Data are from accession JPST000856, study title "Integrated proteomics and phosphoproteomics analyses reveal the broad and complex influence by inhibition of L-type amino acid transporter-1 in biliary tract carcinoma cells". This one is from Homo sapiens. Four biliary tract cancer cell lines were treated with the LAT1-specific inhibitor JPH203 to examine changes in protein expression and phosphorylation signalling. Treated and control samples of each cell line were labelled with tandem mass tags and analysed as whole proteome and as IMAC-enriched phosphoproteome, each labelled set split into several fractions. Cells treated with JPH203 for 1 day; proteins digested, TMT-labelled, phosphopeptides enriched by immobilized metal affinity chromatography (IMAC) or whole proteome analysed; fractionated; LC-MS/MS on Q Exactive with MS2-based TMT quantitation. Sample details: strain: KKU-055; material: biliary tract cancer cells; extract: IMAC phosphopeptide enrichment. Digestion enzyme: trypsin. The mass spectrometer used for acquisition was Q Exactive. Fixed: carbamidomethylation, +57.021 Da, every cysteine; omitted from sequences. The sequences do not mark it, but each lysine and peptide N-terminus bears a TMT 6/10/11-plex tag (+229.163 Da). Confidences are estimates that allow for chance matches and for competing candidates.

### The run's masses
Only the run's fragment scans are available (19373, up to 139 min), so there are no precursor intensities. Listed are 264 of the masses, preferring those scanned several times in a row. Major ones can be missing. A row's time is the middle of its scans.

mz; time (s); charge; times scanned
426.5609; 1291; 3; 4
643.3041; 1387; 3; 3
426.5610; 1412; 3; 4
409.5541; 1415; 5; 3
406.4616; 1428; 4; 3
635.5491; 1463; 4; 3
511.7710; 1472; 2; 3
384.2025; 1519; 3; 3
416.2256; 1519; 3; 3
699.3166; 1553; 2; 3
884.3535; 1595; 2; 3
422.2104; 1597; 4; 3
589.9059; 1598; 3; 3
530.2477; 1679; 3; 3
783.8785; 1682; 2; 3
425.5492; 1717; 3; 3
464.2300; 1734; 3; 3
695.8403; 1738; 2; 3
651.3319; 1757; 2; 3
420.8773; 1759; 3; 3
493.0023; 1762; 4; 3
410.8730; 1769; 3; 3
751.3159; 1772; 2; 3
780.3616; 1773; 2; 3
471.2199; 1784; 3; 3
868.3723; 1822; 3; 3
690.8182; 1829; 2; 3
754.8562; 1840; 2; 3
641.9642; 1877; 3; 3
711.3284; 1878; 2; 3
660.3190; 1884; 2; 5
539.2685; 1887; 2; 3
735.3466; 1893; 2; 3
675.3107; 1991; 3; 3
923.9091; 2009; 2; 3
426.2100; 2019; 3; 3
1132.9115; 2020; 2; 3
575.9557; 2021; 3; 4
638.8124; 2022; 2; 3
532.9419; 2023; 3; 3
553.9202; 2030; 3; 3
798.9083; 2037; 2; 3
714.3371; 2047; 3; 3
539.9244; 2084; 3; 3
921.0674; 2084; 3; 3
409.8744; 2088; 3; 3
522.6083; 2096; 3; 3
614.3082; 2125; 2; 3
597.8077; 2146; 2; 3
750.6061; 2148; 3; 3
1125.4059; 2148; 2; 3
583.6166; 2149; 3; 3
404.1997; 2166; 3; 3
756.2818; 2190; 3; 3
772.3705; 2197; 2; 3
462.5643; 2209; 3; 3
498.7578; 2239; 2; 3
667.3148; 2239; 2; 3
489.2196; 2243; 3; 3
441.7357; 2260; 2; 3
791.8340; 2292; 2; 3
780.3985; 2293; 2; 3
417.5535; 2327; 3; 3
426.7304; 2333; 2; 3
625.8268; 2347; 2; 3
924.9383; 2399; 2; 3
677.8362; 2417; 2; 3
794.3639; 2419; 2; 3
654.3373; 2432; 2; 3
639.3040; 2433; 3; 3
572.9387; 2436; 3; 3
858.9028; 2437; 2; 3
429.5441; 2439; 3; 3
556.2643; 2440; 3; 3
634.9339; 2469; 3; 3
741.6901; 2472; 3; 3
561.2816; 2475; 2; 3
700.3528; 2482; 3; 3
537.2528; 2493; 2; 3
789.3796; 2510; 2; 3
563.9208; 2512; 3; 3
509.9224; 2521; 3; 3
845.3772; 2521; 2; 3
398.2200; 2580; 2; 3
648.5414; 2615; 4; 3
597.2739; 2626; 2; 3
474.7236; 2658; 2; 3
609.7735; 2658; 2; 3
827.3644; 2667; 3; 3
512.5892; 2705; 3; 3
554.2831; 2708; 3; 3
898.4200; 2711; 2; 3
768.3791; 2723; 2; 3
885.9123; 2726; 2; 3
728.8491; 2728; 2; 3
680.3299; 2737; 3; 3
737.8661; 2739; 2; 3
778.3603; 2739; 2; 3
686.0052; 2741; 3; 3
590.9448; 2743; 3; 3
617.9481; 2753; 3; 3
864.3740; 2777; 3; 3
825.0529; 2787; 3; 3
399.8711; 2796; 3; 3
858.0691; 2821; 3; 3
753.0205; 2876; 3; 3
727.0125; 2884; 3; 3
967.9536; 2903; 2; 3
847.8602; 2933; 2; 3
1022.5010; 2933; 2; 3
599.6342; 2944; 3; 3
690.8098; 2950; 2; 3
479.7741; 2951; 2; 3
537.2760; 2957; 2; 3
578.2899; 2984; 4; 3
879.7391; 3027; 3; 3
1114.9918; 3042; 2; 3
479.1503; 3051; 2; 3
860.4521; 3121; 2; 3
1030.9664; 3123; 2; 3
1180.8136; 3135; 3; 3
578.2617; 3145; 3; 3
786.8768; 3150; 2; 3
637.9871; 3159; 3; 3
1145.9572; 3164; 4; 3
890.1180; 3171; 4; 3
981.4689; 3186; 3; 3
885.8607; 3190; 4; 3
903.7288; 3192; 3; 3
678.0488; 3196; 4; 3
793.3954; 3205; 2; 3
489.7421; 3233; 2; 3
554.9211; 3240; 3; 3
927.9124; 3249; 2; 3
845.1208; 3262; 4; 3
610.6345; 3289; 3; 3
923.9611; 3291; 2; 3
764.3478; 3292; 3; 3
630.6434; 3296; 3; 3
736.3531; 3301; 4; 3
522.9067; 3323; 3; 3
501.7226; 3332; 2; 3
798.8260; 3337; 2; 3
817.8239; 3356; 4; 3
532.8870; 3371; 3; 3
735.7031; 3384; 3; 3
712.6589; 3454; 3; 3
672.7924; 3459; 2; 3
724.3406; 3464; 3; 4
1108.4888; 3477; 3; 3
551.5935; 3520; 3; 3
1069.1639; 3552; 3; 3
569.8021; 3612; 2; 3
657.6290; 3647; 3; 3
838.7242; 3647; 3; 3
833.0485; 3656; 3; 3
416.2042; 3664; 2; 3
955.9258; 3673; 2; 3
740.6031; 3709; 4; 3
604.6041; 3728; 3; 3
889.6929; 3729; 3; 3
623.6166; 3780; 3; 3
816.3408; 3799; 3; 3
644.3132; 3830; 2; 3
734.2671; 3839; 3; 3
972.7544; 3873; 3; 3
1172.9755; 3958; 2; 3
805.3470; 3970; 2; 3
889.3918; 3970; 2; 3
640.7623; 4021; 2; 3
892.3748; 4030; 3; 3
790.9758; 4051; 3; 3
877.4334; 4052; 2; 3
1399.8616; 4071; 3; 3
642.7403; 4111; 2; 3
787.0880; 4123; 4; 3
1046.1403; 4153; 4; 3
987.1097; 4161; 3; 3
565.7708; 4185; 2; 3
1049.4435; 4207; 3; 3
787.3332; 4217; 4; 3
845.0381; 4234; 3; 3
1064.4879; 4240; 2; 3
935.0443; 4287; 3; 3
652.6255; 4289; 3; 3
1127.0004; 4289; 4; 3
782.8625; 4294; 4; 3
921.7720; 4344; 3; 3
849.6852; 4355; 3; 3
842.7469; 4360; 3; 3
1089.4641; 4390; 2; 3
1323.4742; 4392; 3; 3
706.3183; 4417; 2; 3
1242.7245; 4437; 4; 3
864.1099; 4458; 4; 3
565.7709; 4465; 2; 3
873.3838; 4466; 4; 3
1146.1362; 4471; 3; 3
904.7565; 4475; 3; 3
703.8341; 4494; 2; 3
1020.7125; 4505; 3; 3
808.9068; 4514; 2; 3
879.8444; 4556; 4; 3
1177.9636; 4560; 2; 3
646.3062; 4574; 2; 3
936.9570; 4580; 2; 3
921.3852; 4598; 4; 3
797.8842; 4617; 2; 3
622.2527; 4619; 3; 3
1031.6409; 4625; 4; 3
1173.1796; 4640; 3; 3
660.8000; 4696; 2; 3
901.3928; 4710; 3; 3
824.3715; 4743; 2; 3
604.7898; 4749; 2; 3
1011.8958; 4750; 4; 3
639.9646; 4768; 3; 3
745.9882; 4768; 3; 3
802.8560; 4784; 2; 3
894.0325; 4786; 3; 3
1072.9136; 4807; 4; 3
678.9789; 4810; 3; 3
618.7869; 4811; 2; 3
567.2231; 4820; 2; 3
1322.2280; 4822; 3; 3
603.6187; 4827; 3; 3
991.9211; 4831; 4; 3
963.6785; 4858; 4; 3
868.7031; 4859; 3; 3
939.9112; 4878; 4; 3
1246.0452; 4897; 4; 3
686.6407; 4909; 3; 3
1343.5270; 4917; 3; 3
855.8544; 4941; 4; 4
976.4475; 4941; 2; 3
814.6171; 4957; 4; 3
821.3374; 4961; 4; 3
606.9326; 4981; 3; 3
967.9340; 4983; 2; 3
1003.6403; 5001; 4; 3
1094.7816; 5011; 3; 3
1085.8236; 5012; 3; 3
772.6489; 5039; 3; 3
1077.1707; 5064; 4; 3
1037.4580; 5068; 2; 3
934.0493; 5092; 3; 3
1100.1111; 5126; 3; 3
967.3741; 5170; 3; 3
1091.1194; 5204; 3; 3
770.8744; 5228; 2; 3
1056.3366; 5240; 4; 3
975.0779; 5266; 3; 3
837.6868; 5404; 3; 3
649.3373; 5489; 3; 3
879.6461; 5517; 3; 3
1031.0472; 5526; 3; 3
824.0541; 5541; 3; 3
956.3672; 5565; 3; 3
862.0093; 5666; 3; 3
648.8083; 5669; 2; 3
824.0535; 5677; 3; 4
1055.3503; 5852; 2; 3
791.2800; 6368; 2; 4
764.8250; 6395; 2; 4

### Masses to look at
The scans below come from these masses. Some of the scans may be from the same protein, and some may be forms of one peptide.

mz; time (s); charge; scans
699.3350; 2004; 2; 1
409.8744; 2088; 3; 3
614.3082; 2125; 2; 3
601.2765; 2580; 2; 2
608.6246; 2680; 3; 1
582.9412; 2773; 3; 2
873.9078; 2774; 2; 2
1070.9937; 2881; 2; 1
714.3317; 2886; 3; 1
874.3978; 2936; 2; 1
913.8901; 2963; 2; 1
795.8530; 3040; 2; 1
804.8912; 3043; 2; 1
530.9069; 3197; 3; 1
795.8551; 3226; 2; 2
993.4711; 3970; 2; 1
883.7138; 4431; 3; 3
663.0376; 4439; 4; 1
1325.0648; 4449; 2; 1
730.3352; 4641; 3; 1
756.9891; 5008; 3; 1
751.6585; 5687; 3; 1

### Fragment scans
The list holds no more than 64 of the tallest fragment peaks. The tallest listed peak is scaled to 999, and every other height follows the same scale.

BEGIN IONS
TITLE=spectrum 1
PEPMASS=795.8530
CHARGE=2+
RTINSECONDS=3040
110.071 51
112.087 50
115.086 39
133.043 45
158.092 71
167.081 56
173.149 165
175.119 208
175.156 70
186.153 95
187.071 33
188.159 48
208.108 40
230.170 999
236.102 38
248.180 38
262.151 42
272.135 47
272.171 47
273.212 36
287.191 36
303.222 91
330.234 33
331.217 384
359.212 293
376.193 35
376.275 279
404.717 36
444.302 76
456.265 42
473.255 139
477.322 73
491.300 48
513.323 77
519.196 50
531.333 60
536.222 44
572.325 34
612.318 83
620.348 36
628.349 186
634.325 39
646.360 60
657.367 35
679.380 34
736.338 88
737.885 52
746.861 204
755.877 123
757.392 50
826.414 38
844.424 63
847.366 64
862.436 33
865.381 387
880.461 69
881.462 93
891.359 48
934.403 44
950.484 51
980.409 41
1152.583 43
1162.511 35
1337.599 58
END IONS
Likeliest peptide: TLS[Phospho]DESICSNR
ID confidence: near certain, 99%
Protein: Signal-induced proliferation-associated 1-like protein 2 (SIPA1L2, Q9P2F8)
Peak identities: imm R-NH3 at 112.09; imm C(cam) at 133.04; y1-NH3+ at 158.09; y1+ at 175.12; tag ion at 230.17; y2-NH3+ at 272.14; a1+ at 303.22; b1+ at 331.22; y3+ at 376.19; b2+ at 444.30; b3-H3PO4+ at 513.32; y4-NH3+ at 519.20; y4+ at 536.22; b4-H3PO4+ at 628.35; y6+ at 736.34; prec-H3PO4++ at 746.86; b5-H3PO4+ at 757.39; b6-H3PO4+ at 844.42; y7-H2O+ at 847.37; y7+ at 865.38; y8+ at 980.41; y10-H3PO4+ at 1162.51

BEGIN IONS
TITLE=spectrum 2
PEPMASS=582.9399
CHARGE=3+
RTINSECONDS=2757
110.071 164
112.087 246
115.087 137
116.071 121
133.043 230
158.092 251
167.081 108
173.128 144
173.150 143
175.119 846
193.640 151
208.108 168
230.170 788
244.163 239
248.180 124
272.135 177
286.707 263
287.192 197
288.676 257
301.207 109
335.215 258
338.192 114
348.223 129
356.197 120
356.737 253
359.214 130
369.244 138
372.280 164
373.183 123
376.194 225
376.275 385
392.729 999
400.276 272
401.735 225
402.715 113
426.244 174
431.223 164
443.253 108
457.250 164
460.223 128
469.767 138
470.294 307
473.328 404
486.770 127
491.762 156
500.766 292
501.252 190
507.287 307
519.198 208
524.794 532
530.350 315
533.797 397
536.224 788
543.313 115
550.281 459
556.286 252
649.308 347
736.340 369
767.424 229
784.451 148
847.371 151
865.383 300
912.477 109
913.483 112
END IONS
Compared with scan 1, this peptide measures about 156.11 Da heavier. Recurring here: scan 1's y1+, y3+, y4+, y6+ and y7+.
Likeliest peptide: RTLS[Phospho]DESICSNR
ID confidence: near certain, 98%
Protein: Signal-induced proliferation-associated 1-like protein 2 (SIPA1L2, Q9P2F8)
Peak identities: imm R-NH3 at 112.09; imm C(cam) at 133.04; y1-NH3+ at 158.09; y1+ at 175.12; b1++ at 193.64; tag ion at 230.17; b2++ at 244.16; y2-NH3+ at 272.14; b4-H3PO4++ at 335.22; y3+ at 376.19; b5-H3PO4++ at 392.73; b6-H3PO4++ at 457.25; b2-NH3+ at 470.29; b7-H3PO4++ at 500.77; y4-NH3+ at 519.20; y4+ at 536.22; prec-H3PO4+++ at 550.28; y5+ at 649.31; y6+ at 736.34; b5-H3PO4+ at 784.45; y7-H2O+ at 847.37; y7+ at 865.38

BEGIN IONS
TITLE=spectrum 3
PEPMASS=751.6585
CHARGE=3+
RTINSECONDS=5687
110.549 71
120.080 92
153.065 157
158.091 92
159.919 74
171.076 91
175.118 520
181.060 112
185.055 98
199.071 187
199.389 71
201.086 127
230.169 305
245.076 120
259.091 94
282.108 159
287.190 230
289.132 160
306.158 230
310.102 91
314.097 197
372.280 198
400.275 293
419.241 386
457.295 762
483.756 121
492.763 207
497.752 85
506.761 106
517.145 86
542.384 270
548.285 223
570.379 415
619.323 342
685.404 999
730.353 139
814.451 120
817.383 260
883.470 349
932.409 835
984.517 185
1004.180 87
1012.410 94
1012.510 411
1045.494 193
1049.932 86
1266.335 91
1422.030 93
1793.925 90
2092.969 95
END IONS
Likeliest peptide: GIGLDES[Phospho]ELDS[Phospho]EAELMR
ID confidence: near certain, 99%
Protein: Trimethylguanosine synthase (TGS1, Q96RS0)
Peak identities: y1-NH3+ at 158.09; y1+ at 175.12; EA internal at 201.09; tag ion at 230.17; DE internal at 245.08; b1+ at 287.19; y2-NH3+ at 289.13; y2+ at 306.16; a2+ at 372.28; b2+ at 400.28; y3+ at 419.24; b3+ at 457.30; a4+ at 542.38; y4+ at 548.29; b4+ at 570.38; y5+ at 619.32; b5+ at 685.40; y6-H2O+ at 730.35; b6+ at 814.45; y7-H3PO4+ at 817.38; b7-H3PO4+ at 883.47; y8-H3PO4+ at 932.41; b8-H3PO4+ at 1012.51; y9-H3PO4+ at 1045.49

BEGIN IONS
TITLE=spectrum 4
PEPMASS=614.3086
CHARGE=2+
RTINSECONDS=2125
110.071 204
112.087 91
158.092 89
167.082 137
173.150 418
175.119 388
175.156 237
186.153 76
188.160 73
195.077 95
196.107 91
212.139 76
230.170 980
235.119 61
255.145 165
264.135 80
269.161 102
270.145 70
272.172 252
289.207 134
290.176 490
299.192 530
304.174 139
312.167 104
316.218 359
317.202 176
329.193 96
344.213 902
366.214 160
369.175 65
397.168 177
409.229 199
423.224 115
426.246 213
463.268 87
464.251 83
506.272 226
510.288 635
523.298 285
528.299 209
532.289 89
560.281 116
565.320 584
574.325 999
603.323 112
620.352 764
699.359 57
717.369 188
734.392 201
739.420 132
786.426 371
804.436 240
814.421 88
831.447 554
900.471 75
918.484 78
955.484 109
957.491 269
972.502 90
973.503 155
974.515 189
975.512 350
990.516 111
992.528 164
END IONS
Likeliest peptide: NPS[Phospho]PPPPGR
ID confidence: near certain, 98%
Protein: Protein SAAL1 (SAAL1, Q96ER3)
Peak identities: imm R-NH3 at 112.09; y1-NH3+ at 158.09; y1+ at 175.12; tag ion at 230.17; y3-NH3+ at 312.17; a1+ at 316.22; y3+ at 329.19; b1+ at 344.21; y4+ at 426.25; y5-NH3+ at 506.27; b3-H3PO4+ at 510.29; y5+ at 523.30; prec-H3PO4++ at 565.32; y6-NH3+ at 603.32; y6+ at 620.35; y8-H3PO4+ at 786.43

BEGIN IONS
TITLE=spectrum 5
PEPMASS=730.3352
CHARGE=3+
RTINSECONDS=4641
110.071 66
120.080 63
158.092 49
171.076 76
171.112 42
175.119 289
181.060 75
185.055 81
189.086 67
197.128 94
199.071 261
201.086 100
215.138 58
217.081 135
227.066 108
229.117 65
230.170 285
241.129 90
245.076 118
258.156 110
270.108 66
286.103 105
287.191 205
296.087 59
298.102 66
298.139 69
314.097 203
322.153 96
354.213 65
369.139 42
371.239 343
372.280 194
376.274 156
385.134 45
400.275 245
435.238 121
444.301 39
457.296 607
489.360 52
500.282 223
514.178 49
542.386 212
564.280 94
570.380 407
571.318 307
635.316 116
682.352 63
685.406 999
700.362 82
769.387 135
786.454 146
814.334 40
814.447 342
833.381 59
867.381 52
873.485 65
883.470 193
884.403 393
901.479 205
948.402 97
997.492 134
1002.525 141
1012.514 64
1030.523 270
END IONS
Compared with scan 3, this peptide measures about 63.97 Da lighter. The peaks in common include scan 3's b1+, b2+, b3+, b4+, b5+, b6+ and y1+.
Likeliest peptide: GIGLDESELDS[Phospho]EAELM[Oxidation]R
ID confidence: near certain, 99%
Protein: Trimethylguanosine synthase (TGS1, Q96RS0)
Peak identities: y1-NH3+ at 158.09; IG internal at 171.11; y1+ at 175.12; ES-CO internal at 189.09; ES-H2O internal at 199.07; EA internal at 201.09; ES internal at 217.08; DE-H2O internal at 227.07; LD internal at 229.12; tag ion at 230.17; DE internal at 245.08; y2-CH4SO+ at 258.16; b1+ at 287.19; y2+ at 322.15; y3-CH4SO+ at 371.24; a2+ at 372.28; b2+ at 400.28; y3+ at 435.24; b3+ at 457.30; y4-CH4SO+ at 500.28; a4+ at 542.39; y4+ at 564.28; b4+ at 570.38; y5-CH4SO+ at 571.32; y5+ at 635.32; b5+ at 685.41; y6-CH4SO+ at 700.36; a6+ at 786.45; b6+ at 814.45; y7-H3PO4+ at 833.38; a7+ at 873.49; b7-H2O+ at 883.47; b7+ at 901.48; y8-H3PO4+ at 948.40; a8+ at 1002.53; b8-H2O+ at 1012.51; b8+ at 1030.52

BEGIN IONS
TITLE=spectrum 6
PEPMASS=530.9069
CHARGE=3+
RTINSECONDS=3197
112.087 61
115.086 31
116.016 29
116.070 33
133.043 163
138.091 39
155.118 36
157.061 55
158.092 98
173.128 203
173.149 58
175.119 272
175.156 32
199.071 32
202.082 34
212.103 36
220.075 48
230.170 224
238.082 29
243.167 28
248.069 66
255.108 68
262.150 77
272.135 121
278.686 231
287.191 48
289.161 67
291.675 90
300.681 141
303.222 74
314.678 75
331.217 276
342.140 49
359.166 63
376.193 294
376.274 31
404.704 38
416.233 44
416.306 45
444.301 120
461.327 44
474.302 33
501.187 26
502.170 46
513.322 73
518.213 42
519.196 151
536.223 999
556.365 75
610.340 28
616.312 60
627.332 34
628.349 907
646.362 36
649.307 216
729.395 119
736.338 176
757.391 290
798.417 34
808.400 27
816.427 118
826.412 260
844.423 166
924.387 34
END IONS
Same neutral mass as scan 1, at another charge, but 3 min later. The peaks in common include that scan's b1+, b2+, y1+, y3+, y4+ and y6+.
Likeliest peptide: TLS[Phospho]DESICSNR
ID confidence: near certain, 99%
Protein: Signal-induced proliferation-associated 1-like protein 2 (SIPA1L2, Q9P2F8)
Peak identities: imm R-NH3 at 112.09; imm C(cam) at 133.04; y1-NH3+ at 158.09; y1+ at 175.12; SN internal at 202.08; CS-CO internal at 220.08; tag ion at 230.17; CS internal at 248.07; y2-NH3+ at 272.14; y2+ at 289.16; a1+ at 303.22; b1+ at 331.22; y3-NH3+ at 359.17; y3+ at 376.19; a2+ at 416.31; b2+ at 444.30; b3-H3PO4+ at 513.32; y4-H2O+ at 518.21; y4-NH3+ at 519.20; y4+ at 536.22; b4-H3PO4+ at 628.35; y5+ at 649.31; y6+ at 736.34; b5-H3PO4+ at 757.39; b6-H3PO4+ at 844.42; b6-H2O+ at 924.39

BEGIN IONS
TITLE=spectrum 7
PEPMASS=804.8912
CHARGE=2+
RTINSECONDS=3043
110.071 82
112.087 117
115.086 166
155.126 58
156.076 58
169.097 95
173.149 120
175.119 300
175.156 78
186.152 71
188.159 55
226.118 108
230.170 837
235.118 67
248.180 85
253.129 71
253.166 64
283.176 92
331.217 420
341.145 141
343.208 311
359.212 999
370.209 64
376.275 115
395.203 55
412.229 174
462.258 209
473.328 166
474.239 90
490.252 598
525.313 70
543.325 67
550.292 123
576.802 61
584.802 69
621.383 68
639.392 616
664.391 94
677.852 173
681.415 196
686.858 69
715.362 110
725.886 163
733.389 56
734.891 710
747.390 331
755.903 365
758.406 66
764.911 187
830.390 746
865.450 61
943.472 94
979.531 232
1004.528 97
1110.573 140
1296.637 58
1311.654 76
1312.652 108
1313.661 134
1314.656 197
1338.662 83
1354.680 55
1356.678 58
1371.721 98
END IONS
Likeliest peptide: EMPQDLRS[Phospho]PAR
ID confidence: near certain, 99%
Protein: Small glutamine-rich tetratricopeptide repeat-containing protein alpha (SGTA, O43765)
Peak identities: imm R-NH3 at 112.09; PA internal at 169.10; y1+ at 175.12; PQ internal at 226.12; tag ion at 230.17; a1+ at 331.22; PQD internal at 341.15; y3+ at 343.21; b1+ at 359.21; y4-H3PO4+ at 412.23; a2+ at 462.26; b2+ at 490.25; b7++ at 550.29; y10-H3PO4++ at 576.80; b8-H3PO4++ at 584.80; y6-H3PO4+ at 681.42; b4+ at 715.36; prec-H3PO4++ at 755.90; b5+ at 830.39; b6+ at 943.47

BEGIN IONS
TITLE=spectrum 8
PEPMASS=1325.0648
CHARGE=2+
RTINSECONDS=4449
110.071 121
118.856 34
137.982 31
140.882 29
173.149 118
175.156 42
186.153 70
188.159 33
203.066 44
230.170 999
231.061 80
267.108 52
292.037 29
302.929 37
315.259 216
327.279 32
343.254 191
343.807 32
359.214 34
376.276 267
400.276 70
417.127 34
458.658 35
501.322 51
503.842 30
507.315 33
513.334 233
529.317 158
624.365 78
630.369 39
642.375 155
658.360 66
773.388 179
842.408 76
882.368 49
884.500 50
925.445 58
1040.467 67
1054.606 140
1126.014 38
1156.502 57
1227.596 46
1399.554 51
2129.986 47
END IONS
Likeliest peptide: IGEEDS[Phospho]T[Phospho]DDEDGLLEEHK
ID confidence: near certain, 99%
Protein: SMC5-SMC6 complex localization factor protein 2 (SLF2, Q8IX21)
Peak identities: imm H at 110.07; DD-CO internal at 203.07; tag ion at 230.17; DD internal at 231.06; EH internal at 267.11; a1+ at 315.26; b1+ at 343.25; y1+ at 376.28; b2+ at 400.28; DEDG internal at 417.13; a3+ at 501.32; y2+ at 513.33; b3+ at 529.32; y3-H2O+ at 624.37; a4+ at 630.37; y3+ at 642.38; b4+ at 658.36; b5+ at 773.39; b6-H3PO4+ at 842.41; y5+ at 884.50; y7+ at 1054.61

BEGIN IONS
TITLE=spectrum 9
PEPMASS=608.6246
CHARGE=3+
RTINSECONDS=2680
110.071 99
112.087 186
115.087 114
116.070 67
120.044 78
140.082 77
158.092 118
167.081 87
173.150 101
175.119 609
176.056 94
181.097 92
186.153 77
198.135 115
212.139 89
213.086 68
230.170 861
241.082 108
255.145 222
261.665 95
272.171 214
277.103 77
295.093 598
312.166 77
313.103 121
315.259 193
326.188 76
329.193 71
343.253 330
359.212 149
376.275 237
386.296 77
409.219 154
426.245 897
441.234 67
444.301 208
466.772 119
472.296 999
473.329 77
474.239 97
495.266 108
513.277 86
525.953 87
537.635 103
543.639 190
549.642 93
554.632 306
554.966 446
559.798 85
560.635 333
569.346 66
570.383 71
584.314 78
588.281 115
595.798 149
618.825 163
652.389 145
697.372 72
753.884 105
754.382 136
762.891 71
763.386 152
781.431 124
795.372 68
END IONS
Likeliest peptide: LEPM[Oxidation]ETERS[Phospho]PGPR
ID confidence: likely, 80%
Close rivals: LEPM[Oxidation]ET[Phospho]ERSPGPR (long shot, 20%)
Protein: Zinc finger protein 263 (ZNF263, O14978)
Peak identities, assuming the first: imm R-NH3 at 112.09; y1-NH3+ at 158.09; y1+ at 175.12; tag ion at 230.17; y2-NH3+ at 255.15; y2+ at 272.17; y3-NH3+ at 312.17; a1+ at 315.26; y6-H3PO4++ at 326.19; y3+ at 329.19; b1+ at 343.25; y4-NH3+ at 409.22; y4+ at 426.25; y8-H3PO4++ at 441.23; a2+ at 444.30; b2+ at 472.30; y5-H3PO4+ at 495.27; b3+ at 569.35; b4-CH4SO+ at 652.39; b5-CH4SO+ at 781.43

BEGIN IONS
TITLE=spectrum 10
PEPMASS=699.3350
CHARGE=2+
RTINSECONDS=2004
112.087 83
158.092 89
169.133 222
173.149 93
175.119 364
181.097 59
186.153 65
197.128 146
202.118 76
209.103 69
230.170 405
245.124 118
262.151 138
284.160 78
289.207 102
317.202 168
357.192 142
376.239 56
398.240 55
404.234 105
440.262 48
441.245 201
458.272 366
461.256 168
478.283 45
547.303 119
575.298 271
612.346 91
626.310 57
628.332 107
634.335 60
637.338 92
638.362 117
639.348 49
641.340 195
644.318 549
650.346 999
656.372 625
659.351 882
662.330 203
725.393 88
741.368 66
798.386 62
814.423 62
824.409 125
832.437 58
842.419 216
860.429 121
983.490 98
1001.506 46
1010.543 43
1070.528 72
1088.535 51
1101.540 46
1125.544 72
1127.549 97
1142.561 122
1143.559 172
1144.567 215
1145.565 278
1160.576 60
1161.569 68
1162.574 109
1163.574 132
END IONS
Likeliest peptide: SSGNS[Phospho]PTPVSR
ID confidence: very likely, 90%
Close rivals: SSGNSPT[Phospho]PVSR (long shot, 10%)
Protein: BAG family molecular chaperone regulator 4 (BAG4, O95429)
Peak identities, assuming the first: imm R-NH3 at 112.09; y1-NH3+ at 158.09; PV-CO internal at 169.13; y1+ at 175.12; PV internal at 197.13; tag ion at 230.17; y2-NH3+ at 245.12; y2+ at 262.15; PVS internal at 284.16; a1+ at 289.21; b1+ at 317.20; a2+ at 376.24; b2+ at 404.23; y4-H2O+ at 440.26; y4-NH3+ at 441.25; y4+ at 458.27; b3+ at 461.26; a4+ at 547.30; b4+ at 575.30; y6-H2O+ at 638.36; y6-NH3+ at 639.35; b5-H3PO4+ at 644.32; prec-H3PO4++ at 650.35; y6+ at 656.37; y7-H3PO4+ at 725.39; b6-H3PO4+ at 741.37; b7-H3PO4+ at 842.42; y10-H3PO4+ at 983.49

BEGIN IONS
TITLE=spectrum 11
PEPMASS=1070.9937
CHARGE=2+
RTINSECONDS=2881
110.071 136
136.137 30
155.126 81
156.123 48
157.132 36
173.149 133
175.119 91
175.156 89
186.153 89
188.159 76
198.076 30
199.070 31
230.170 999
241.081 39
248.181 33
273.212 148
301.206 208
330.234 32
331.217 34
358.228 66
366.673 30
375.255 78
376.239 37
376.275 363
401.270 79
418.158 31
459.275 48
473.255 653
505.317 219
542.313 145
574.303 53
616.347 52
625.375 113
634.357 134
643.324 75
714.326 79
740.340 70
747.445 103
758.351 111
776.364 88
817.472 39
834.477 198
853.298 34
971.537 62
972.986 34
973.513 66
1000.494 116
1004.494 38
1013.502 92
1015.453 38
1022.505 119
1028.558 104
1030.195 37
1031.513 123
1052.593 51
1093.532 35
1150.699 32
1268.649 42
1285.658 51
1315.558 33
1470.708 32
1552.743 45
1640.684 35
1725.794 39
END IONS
Likeliest peptide: AGDTS[Phospho]DQEGHSLEEK
ID confidence: very likely, 95%
Protein: ETS-related transcription factor Elf-4 (ELF4, Q99607)
Peak identities: imm H at 110.07; tag ion at 230.17; a1+ at 273.21; b1+ at 301.21; a2+ at 330.23; b2+ at 358.23; y1+ at 376.28; b3+ at 473.26; y2+ at 505.32; b4+ at 574.30; y3-H2O+ at 616.35; y3+ at 634.36; y4+ at 747.45; b6-H3PO4+ at 758.35; y5+ at 834.48; y6+ at 971.54; b8-H3PO4+ at 1015.45; y7+ at 1028.56; y9+ at 1285.66

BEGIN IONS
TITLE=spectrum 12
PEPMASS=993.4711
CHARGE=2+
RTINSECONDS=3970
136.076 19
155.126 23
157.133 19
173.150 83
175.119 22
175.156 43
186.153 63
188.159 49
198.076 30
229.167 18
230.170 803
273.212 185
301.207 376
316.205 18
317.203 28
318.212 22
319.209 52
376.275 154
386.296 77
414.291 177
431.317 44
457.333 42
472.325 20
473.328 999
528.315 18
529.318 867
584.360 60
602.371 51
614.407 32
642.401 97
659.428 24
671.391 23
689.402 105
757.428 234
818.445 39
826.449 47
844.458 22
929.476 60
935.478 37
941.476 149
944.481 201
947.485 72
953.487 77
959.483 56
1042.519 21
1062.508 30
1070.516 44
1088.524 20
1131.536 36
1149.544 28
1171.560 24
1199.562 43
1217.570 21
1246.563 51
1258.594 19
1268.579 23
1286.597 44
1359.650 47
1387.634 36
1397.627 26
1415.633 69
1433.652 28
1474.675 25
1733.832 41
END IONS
Likeliest peptide: ALDIDS[Phospho]DEESEPK
ID confidence: near certain, 99%
Protein: Rho guanine nucleotide exchange factor 26 (ARHGEF26, Q96DR7)
Peak identities: tag ion at 230.17; a1+ at 273.21; b1+ at 301.21; y1+ at 376.28; a2+ at 386.30; b2+ at 414.29; y2+ at 473.33; b3+ at 529.32; y3-H2O+ at 584.36; y3+ at 602.37; a4+ at 614.41; b4+ at 642.40; y4-H2O+ at 671.39; y4+ at 689.40; b5+ at 757.43; y5+ at 818.45; b6-H3PO4+ at 826.45; y6-H2O+ at 929.48; b7-H3PO4+ at 941.48; prec-H3PO4++ at 944.48; y6+ at 947.49; y7+ at 1062.51; b8-H3PO4+ at 1070.52; y8-H3PO4+ at 1131.54; b9-H3PO4+ at 1199.56; y9-H3PO4+ at 1246.56; b10-H3PO4+ at 1286.60; y10-H3PO4+ at 1359.65; b11-H3PO4+ at 1415.63; y11-H3PO4+ at 1474.68

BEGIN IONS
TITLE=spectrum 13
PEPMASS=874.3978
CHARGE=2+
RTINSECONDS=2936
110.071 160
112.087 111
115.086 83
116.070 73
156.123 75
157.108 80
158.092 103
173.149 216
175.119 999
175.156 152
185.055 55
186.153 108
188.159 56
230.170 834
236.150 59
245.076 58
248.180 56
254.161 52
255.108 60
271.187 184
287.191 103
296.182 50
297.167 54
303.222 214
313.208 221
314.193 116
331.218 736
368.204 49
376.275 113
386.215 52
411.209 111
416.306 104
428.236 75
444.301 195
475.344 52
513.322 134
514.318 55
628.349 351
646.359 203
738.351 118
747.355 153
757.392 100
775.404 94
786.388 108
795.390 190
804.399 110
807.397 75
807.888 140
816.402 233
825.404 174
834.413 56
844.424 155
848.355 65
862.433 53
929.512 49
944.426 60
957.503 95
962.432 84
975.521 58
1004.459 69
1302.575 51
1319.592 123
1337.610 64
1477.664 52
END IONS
Compared with scan 6, this peptide measures about 157.08 Da heavier. Recurring here: that scan's b1+, b2+ and y1+.
Likeliest peptide: TLSDESICS[Phospho]N[Deamidated]RR
ID confidence: very likely, 90%
Protein: Signal-induced proliferation-associated 1-like protein 2 (SIPA1L2, Q9P2F8)
Peak identities: imm R-NH3 at 112.09; y1-H2O+ at 157.11; y1-NH3+ at 158.09; y1+ at 175.12; tag ion at 230.17; DE internal at 245.08; a1+ at 303.22; y2-H2O+ at 313.21; y2-NH3+ at 314.19; b1+ at 331.22; a2+ at 416.31; y3-H2O+ at 428.24; b2+ at 444.30; b3-H2O+ at 513.32; b4-H2O+ at 628.35; b4+ at 646.36; b11-H3PO4++ at 738.35; b5-H2O+ at 757.39; b5+ at 775.40; prec-H3PO4++ at 825.40; b6-H2O+ at 844.42; b6+ at 862.43; b7-H2O+ at 957.50; b7+ at 975.52; y8-H3PO4+ at 1004.46; b10-H3PO4+ at 1319.59

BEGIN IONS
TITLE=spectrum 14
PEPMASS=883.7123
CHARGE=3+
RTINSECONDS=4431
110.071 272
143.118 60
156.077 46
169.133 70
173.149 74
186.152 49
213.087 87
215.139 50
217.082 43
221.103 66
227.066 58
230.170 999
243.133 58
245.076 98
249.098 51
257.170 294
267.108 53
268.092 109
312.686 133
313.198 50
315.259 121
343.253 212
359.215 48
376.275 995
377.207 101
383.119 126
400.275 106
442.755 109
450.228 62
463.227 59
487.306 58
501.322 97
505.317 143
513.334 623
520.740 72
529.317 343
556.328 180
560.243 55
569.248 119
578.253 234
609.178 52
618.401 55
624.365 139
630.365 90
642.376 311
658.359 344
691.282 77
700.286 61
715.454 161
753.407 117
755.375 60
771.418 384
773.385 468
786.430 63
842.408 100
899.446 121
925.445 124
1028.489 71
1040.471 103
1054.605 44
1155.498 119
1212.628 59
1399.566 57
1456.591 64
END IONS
Same neutral mass as scan 8, at another charge and at about the same time. Recurring here: that scan's b2+, b3+, b4+, b5+, y1+, y2+, y3+ and y7+.
Likeliest peptide: IGEEDS[Phospho]T[Phospho]DDEDGLLEEHK
ID confidence: near certain, 99%
Protein: SMC5-SMC6 complex localization factor protein 2 (SLF2, Q8IX21)
Peak identities: imm H at 110.07; LE-CO internal at 215.14; ED-CO internal at 217.08; ED-H2O internal at 227.07; tag ion at 230.17; LE internal at 243.13; ED internal at 245.08; EH-H2O internal at 249.10; y2++ at 257.17; EH internal at 267.11; y3-H2O++ at 312.69; a1+ at 315.26; b1+ at 343.25; y1+ at 376.28; y4-H2O++ at 377.21; b2+ at 400.28; y5++ at 442.76; a3+ at 501.32; y2+ at 513.33; b3+ at 529.32; y3-H2O+ at 624.37; a4+ at 630.37; y3+ at 642.38; b4+ at 658.36; y4-H2O+ at 753.41; b5-H2O+ at 755.38; y4+ at 771.42; b5+ at 773.39; b6-H3PO4+ at 842.41; y7+ at 1054.61

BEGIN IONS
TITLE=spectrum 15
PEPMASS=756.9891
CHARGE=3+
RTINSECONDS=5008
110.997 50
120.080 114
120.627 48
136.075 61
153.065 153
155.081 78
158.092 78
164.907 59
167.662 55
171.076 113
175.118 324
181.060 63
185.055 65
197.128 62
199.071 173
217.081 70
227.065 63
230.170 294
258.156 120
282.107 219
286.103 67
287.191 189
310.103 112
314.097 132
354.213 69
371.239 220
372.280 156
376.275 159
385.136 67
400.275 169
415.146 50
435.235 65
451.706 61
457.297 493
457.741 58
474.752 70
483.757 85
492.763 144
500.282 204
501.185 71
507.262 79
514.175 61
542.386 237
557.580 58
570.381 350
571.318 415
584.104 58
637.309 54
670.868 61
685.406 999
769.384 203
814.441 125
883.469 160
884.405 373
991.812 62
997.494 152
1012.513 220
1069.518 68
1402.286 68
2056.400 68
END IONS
Compared with scan 5, this peptide measures about 79.96 Da heavier. Shared peaks include scan 5's b1+, b2+, b3+, b4+, b5+, b6+, y1+ and y3+.
Likeliest peptide: GIGLDES[Phospho]ELDS[Phospho]EAELM[Oxidation]R
ID confidence: near certain, 99%
Protein: Trimethylguanosine synthase (TGS1, Q96RS0)
Peak identities: y2-NH3++ at 153.07; y1-NH3+ at 158.09; y1+ at 175.12; tag ion at 230.17; y2-CH4SO+ at 258.16; b1+ at 287.19; y3-CH4SO+ at 371.24; a2+ at 372.28; b2+ at 400.28; y3+ at 435.24; b3+ at 457.30; y4-CH4SO+ at 500.28; a4+ at 542.39; b4+ at 570.38; y5-CH4SO+ at 571.32; b5+ at 685.41; b6+ at 814.44; b7-H3PO4+ at 883.47; b8-H3PO4+ at 1012.51

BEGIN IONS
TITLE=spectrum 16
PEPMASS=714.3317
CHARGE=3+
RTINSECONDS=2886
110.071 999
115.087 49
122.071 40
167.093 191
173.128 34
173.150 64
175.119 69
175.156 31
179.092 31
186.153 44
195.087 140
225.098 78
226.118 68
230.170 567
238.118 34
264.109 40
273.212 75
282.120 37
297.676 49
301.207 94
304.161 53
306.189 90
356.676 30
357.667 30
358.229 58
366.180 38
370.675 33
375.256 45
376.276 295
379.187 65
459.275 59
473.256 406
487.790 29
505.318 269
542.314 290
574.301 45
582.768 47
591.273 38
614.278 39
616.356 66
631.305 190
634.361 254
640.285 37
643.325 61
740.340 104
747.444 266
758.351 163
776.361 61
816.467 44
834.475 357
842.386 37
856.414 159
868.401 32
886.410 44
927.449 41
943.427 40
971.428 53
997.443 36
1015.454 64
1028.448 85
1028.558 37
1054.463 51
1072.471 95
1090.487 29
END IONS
Same neutral mass as scan 11, at another charge and at about the same time. The peaks in common include that scan's b3+, b4+, y1+, y2+, y3+, y4+, y5+ and y7+.
Likeliest peptide: AGDTS[Phospho]DQEGHSLEEK
ID confidence: very likely, 95%
Protein: ETS-related transcription factor Elf-4 (ELF4, Q99607)
Peak identities: imm H at 110.07; GH-CO internal at 167.09; GH internal at 195.09; HS internal at 225.10; tag ion at 230.17; GHS-H2O internal at 264.11; a1+ at 273.21; GHS internal at 282.12; b1+ at 301.21; b2+ at 358.23; y1+ at 376.28; b3+ at 473.26; y2+ at 505.32; b4+ at 574.30; y3-H2O+ at 616.36; y3+ at 634.36; y4+ at 747.44; b6-H3PO4+ at 758.35; y5-H2O+ at 816.47; y5+ at 834.48; b7-H3PO4+ at 886.41; b8-H3PO4+ at 1015.45; y7+ at 1028.56; b9-H3PO4+ at 1072.47

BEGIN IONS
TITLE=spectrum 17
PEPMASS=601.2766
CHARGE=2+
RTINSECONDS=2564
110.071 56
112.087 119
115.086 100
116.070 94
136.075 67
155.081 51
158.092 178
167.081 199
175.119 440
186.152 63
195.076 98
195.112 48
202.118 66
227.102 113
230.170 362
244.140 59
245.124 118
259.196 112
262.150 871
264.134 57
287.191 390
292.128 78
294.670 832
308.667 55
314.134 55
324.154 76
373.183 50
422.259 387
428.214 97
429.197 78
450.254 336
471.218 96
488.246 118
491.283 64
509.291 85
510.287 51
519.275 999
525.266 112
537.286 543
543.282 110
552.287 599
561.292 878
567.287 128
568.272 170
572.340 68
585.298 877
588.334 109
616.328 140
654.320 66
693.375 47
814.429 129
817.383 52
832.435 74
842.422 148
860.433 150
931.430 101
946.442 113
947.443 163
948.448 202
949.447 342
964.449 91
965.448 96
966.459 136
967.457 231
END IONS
Likeliest peptide: GYS[Phospho]PPESR
ID confidence: near certain, 99%
Protein: Isoform 3 of E3 ubiquitin-protein ligase TRIP12 (TRIP12, Q14669-3)
Peak identities: imm R-NH3 at 112.09; imm Y at 136.08; y1-NH3+ at 158.09; y1+ at 175.12; PP internal at 195.11; PE internal at 227.10; tag ion at 230.17; y2-H2O+ at 244.14; y2-NH3+ at 245.12; a1+ at 259.20; y2+ at 262.15; b1+ at 287.19; PES internal at 314.13; PPE internal at 324.15; y3-H2O+ at 373.18; a2+ at 422.26; b2+ at 450.25; y4-NH3+ at 471.22; y4+ at 488.25; b3-H3PO4+ at 519.28; prec-H3PO4++ at 552.29; y5-H2O+ at 567.29; y5-NH3+ at 568.27; y5+ at 585.30; b4-H3PO4+ at 616.33; y6-H3PO4+ at 654.32; y7-H3PO4+ at 817.38; b6-H3PO4+ at 842.42

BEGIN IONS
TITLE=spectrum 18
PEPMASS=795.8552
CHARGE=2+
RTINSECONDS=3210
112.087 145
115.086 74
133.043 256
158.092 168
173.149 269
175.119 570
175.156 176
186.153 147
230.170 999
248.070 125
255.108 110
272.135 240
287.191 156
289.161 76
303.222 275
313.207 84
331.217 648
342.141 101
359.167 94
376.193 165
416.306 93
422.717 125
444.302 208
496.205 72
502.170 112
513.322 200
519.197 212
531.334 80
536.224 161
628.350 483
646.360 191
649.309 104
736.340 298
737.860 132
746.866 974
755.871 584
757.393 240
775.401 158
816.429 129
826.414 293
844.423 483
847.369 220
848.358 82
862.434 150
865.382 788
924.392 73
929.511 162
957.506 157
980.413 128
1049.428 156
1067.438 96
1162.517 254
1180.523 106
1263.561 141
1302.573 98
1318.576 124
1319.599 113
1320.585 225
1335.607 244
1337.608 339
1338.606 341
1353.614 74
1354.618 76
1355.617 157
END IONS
Same neutral mass as scan 6, at another charge and at about the same time. Shared peaks include that scan's b1+, b2+, y1+, y2+, y3+, y4+, y5+ and y6+.
Likeliest peptide: TLS[Phospho]DESICSNR
ID confidence: near certain, 98%
Protein: Signal-induced proliferation-associated 1-like protein 2 (SIPA1L2, Q9P2F8)
Peak identities: imm R-NH3 at 112.09; imm C(cam) at 133.04; y1-NH3+ at 158.09; y1+ at 175.12; tag ion at 230.17; CS internal at 248.07; y2-NH3+ at 272.14; y2+ at 289.16; a1+ at 303.22; b1+ at 331.22; y3-NH3+ at 359.17; y3+ at 376.19; a2+ at 416.31; b2+ at 444.30; b3-H3PO4+ at 513.32; y4-NH3+ at 519.20; y4+ at 536.22; b4-H3PO4+ at 628.35; y5+ at 649.31; y6+ at 736.34; prec-H3PO4++ at 746.87; b5-H3PO4+ at 757.39; b6-H3PO4+ at 844.42; y7-H2O+ at 847.37; y7-NH3+ at 848.36; y7+ at 865.38; b6-H2O+ at 924.39; b7-H3PO4+ at 957.51; y8+ at 980.41; y9-H3PO4+ at 1049.43; y10-H3PO4+ at 1162.52

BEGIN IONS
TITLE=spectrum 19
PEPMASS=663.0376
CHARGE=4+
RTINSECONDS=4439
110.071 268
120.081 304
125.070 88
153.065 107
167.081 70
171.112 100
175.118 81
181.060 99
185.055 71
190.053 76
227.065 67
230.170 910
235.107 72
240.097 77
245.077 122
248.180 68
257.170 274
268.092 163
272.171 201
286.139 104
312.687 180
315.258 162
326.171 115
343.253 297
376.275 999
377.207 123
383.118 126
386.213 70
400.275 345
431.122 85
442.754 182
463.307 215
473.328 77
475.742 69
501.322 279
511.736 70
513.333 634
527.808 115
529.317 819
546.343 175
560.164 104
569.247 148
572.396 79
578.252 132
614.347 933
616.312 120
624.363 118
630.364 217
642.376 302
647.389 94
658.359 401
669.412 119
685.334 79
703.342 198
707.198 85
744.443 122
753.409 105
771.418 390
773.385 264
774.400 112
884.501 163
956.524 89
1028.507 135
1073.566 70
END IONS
Same neutral mass as scan 14, in a different charge state and at about the same time. Shared peaks include scan 14's b4+, b5+, y1+, y2+, y2++, y3+, y4+ and y5++.
Likeliest peptide: IGEEDS[Phospho]T[Phospho]DDEDGLLEEHK
ID confidence: near certain, 99%
Protein: SMC5-SMC6 complex localization factor protein 2 (SLF2, Q8IX21)
Peak identities: imm H at 110.07; GL internal at 171.11; ED-H2O internal at 227.07; tag ion at 230.17; ED internal at 245.08; y2++ at 257.17; DGL internal at 286.14; y3-H2O++ at 312.69; a1+ at 315.26; b1+ at 343.25; y1+ at 376.28; y4-H2O++ at 377.21; y4++ at 386.21; b2+ at 400.28; y5++ at 442.75; a3+ at 501.32; y2+ at 513.33; y7++ at 527.81; b3+ at 529.32; y3-H2O+ at 624.36; a4+ at 630.36; y3+ at 642.38; b4+ at 658.36; y4-H2O+ at 753.41; y4+ at 771.42; b5+ at 773.39; y5+ at 884.50

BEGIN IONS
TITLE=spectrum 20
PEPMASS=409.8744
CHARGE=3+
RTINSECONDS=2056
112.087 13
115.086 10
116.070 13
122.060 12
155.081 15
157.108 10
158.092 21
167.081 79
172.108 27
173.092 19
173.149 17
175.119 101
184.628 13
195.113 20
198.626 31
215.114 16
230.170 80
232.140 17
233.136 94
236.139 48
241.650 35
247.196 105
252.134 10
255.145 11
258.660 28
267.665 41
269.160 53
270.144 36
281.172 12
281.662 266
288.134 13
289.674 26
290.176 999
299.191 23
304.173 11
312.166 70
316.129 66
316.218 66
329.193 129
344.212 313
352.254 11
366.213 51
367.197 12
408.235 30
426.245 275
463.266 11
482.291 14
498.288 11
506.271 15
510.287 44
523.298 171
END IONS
Same neutral mass as scan 4, at another charge. The peaks in common include scan 4's b1+, y1+, y3+, y4+ and y5+.
Likeliest peptide: NPS[Phospho]PPPPGR
ID confidence: near certain, 99%
Protein: Protein SAAL1 (SAAL1, Q96ER3)
Peak identities: imm R-NH3 at 112.09; y1-H2O+ at 157.11; y1-NH3+ at 158.09; y1+ at 175.12; y2-NH3+ at 215.11; tag ion at 230.17; y2+ at 232.14; PPG internal at 252.13; y3-NH3+ at 312.17; a1+ at 316.22; y3+ at 329.19; b1+ at 344.21; y4-H2O+ at 408.24; y4+ at 426.25; y5-NH3+ at 506.27; b3-H3PO4+ at 510.29; y5+ at 523.30

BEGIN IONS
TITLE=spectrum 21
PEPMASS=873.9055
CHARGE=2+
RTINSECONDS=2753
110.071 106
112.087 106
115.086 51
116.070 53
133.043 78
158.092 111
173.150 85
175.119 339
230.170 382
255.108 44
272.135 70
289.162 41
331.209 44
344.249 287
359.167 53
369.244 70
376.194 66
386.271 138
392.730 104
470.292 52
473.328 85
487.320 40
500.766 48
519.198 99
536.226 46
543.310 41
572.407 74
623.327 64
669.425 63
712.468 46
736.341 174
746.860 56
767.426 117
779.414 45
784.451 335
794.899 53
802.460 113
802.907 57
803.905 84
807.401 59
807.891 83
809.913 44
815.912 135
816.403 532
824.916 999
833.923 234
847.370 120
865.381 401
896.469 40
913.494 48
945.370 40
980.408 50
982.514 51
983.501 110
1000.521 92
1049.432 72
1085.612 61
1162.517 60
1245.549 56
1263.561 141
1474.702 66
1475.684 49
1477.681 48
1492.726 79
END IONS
Same neutral mass as scan 2, in a different charge state and at about the same time. Shared peaks include that scan's y1+, y3+, y4+, y6+ and y7+.
Likeliest peptide: RTLS[Phospho]DESICSNR
ID confidence: near certain, 99%
Protein: Signal-induced proliferation-associated 1-like protein 2 (SIPA1L2, Q9P2F8)
Peak identities: imm R-NH3 at 112.09; imm C(cam) at 133.04; y1-NH3+ at 158.09; y1+ at 175.12; tag ion at 230.17; y2-NH3+ at 272.14; y2+ at 289.16; y3-NH3+ at 359.17; y3+ at 376.19; b1+ at 386.27; b2-NH3+ at 470.29; b2+ at 487.32; b7-H3PO4++ at 500.77; y4-NH3+ at 519.20; y4+ at 536.23; a3+ at 572.41; b4-H3PO4+ at 669.43; y6+ at 736.34; b5-H3PO4+ at 784.45; prec-H3PO4++ at 824.92; y7-H2O+ at 847.37; y7+ at 865.38; b6-H3PO4+ at 913.49; y8+ at 980.41; b7-H3PO4+ at 1000.52; y9-H3PO4+ at 1049.43; y10-H3PO4+ at 1162.52; y11-H3PO4+ at 1263.56

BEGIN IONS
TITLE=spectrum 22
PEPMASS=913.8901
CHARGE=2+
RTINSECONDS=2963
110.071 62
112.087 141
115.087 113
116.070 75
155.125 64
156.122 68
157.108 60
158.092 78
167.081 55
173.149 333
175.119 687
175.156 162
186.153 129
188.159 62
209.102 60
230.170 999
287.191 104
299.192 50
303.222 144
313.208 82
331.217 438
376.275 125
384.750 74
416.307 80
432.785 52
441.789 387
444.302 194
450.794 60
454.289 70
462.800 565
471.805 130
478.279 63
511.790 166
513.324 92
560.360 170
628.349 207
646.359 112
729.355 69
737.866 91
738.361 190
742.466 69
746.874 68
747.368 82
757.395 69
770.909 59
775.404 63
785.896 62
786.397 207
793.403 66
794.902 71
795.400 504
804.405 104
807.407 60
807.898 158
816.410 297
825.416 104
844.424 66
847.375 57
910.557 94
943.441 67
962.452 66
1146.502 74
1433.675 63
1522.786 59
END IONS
Against scan 13, the neutral mass is about 78.98 Da heavier. The peaks in common include that scan's b1+, b2+, b4+, b5+ and y1+.
Likeliest peptide: TLSDES[Phospho]ICS[Phospho]NRR
ID confidence: very likely, 95%
Protein: Signal-induced proliferation-associated 1-like protein 2 (SIPA1L2, Q9P2F8)
Peak identities: imm R-NH3 at 112.09; y1-H2O+ at 157.11; y1-NH3+ at 158.09; y1+ at 175.12; tag ion at 230.17; a1+ at 303.22; y2-H2O+ at 313.21; b1+ at 331.22; a2+ at 416.31; b2+ at 444.30; b3-H2O+ at 513.32; b4-H2O+ at 628.35; b4+ at 646.36; b5-H2O+ at 757.40; b5+ at 775.40; b6-H3PO4+ at 844.42

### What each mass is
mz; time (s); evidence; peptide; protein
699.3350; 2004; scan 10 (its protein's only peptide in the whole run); SSGNS[Phospho]PTPVSR (site uncertain); BAG4 (rests on one peptide)
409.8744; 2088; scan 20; NPS[Phospho]PPPPGR; SAAL1
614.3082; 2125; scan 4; NPS[Phospho]PPPPGR; SAAL1
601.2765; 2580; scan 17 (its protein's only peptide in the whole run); GYS[Phospho]PPESR; TRIP12 (rests on one peptide)
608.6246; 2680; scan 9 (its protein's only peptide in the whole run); LEPM[Oxidation]ETERS[Phospho]PGPR (site uncertain); ZNF263 (rests on one peptide)
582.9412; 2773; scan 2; RTLS[Phospho]DESICSNR; SIPA1L2
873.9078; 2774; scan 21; RTLS[Phospho]DESICSNR; SIPA1L2
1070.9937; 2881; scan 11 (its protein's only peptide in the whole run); AGDTS[Phospho]DQEGHSLEEK; ELF4 (rests on one peptide)
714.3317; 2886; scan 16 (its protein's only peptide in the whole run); AGDTS[Phospho]DQEGHSLEEK; ELF4 (rests on one peptide)
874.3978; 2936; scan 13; TLSDESICS[Phospho]N[Deamidated]RR; SIPA1L2
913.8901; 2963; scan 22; TLSDES[Phospho]ICS[Phospho]NRR; SIPA1L2
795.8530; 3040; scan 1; TLS[Phospho]DESICSNR; SIPA1L2
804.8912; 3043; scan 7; EMPQDLRS[Phospho]PAR; SGTA
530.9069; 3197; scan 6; TLS[Phospho]DESICSNR; SIPA1L2
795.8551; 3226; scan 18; TLS[Phospho]DESICSNR; SIPA1L2
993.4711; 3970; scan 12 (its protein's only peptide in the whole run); ALDIDS[Phospho]DEESEPK; ARHGEF26 (rests on one peptide)
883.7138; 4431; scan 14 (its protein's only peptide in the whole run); IGEEDS[Phospho]T[Phospho]DDEDGLLEEHK; SLF2 (rests on one peptide)
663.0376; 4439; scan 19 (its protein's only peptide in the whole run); IGEEDS[Phospho]T[Phospho]DDEDGLLEEHK; SLF2 (rests on one peptide)
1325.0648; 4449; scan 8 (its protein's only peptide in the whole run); IGEEDS[Phospho]T[Phospho]DDEDGLLEEHK; SLF2 (rests on one peptide)
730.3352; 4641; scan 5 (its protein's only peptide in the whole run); GIGLDESELDS[Phospho]EAELM[Oxidation]R; TGS1 (rests on one peptide)
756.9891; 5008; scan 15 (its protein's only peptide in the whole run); GIGLDES[Phospho]ELDS[Phospho]EAELM[Oxidation]R; TGS1 (rests on one peptide)
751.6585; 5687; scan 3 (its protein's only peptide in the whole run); GIGLDES[Phospho]ELDS[Phospho]EAELMR; TGS1 (rests on one peptide)

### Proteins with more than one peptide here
- Scans 1, 2, 6, 13, 18, 21 and 22: 3 peptides of Signal-induced proliferation-associated 1-like protein 2 (SIPA1L2, Q9P2F8). These scans cover residues 1485-1497 of its 1722 residues.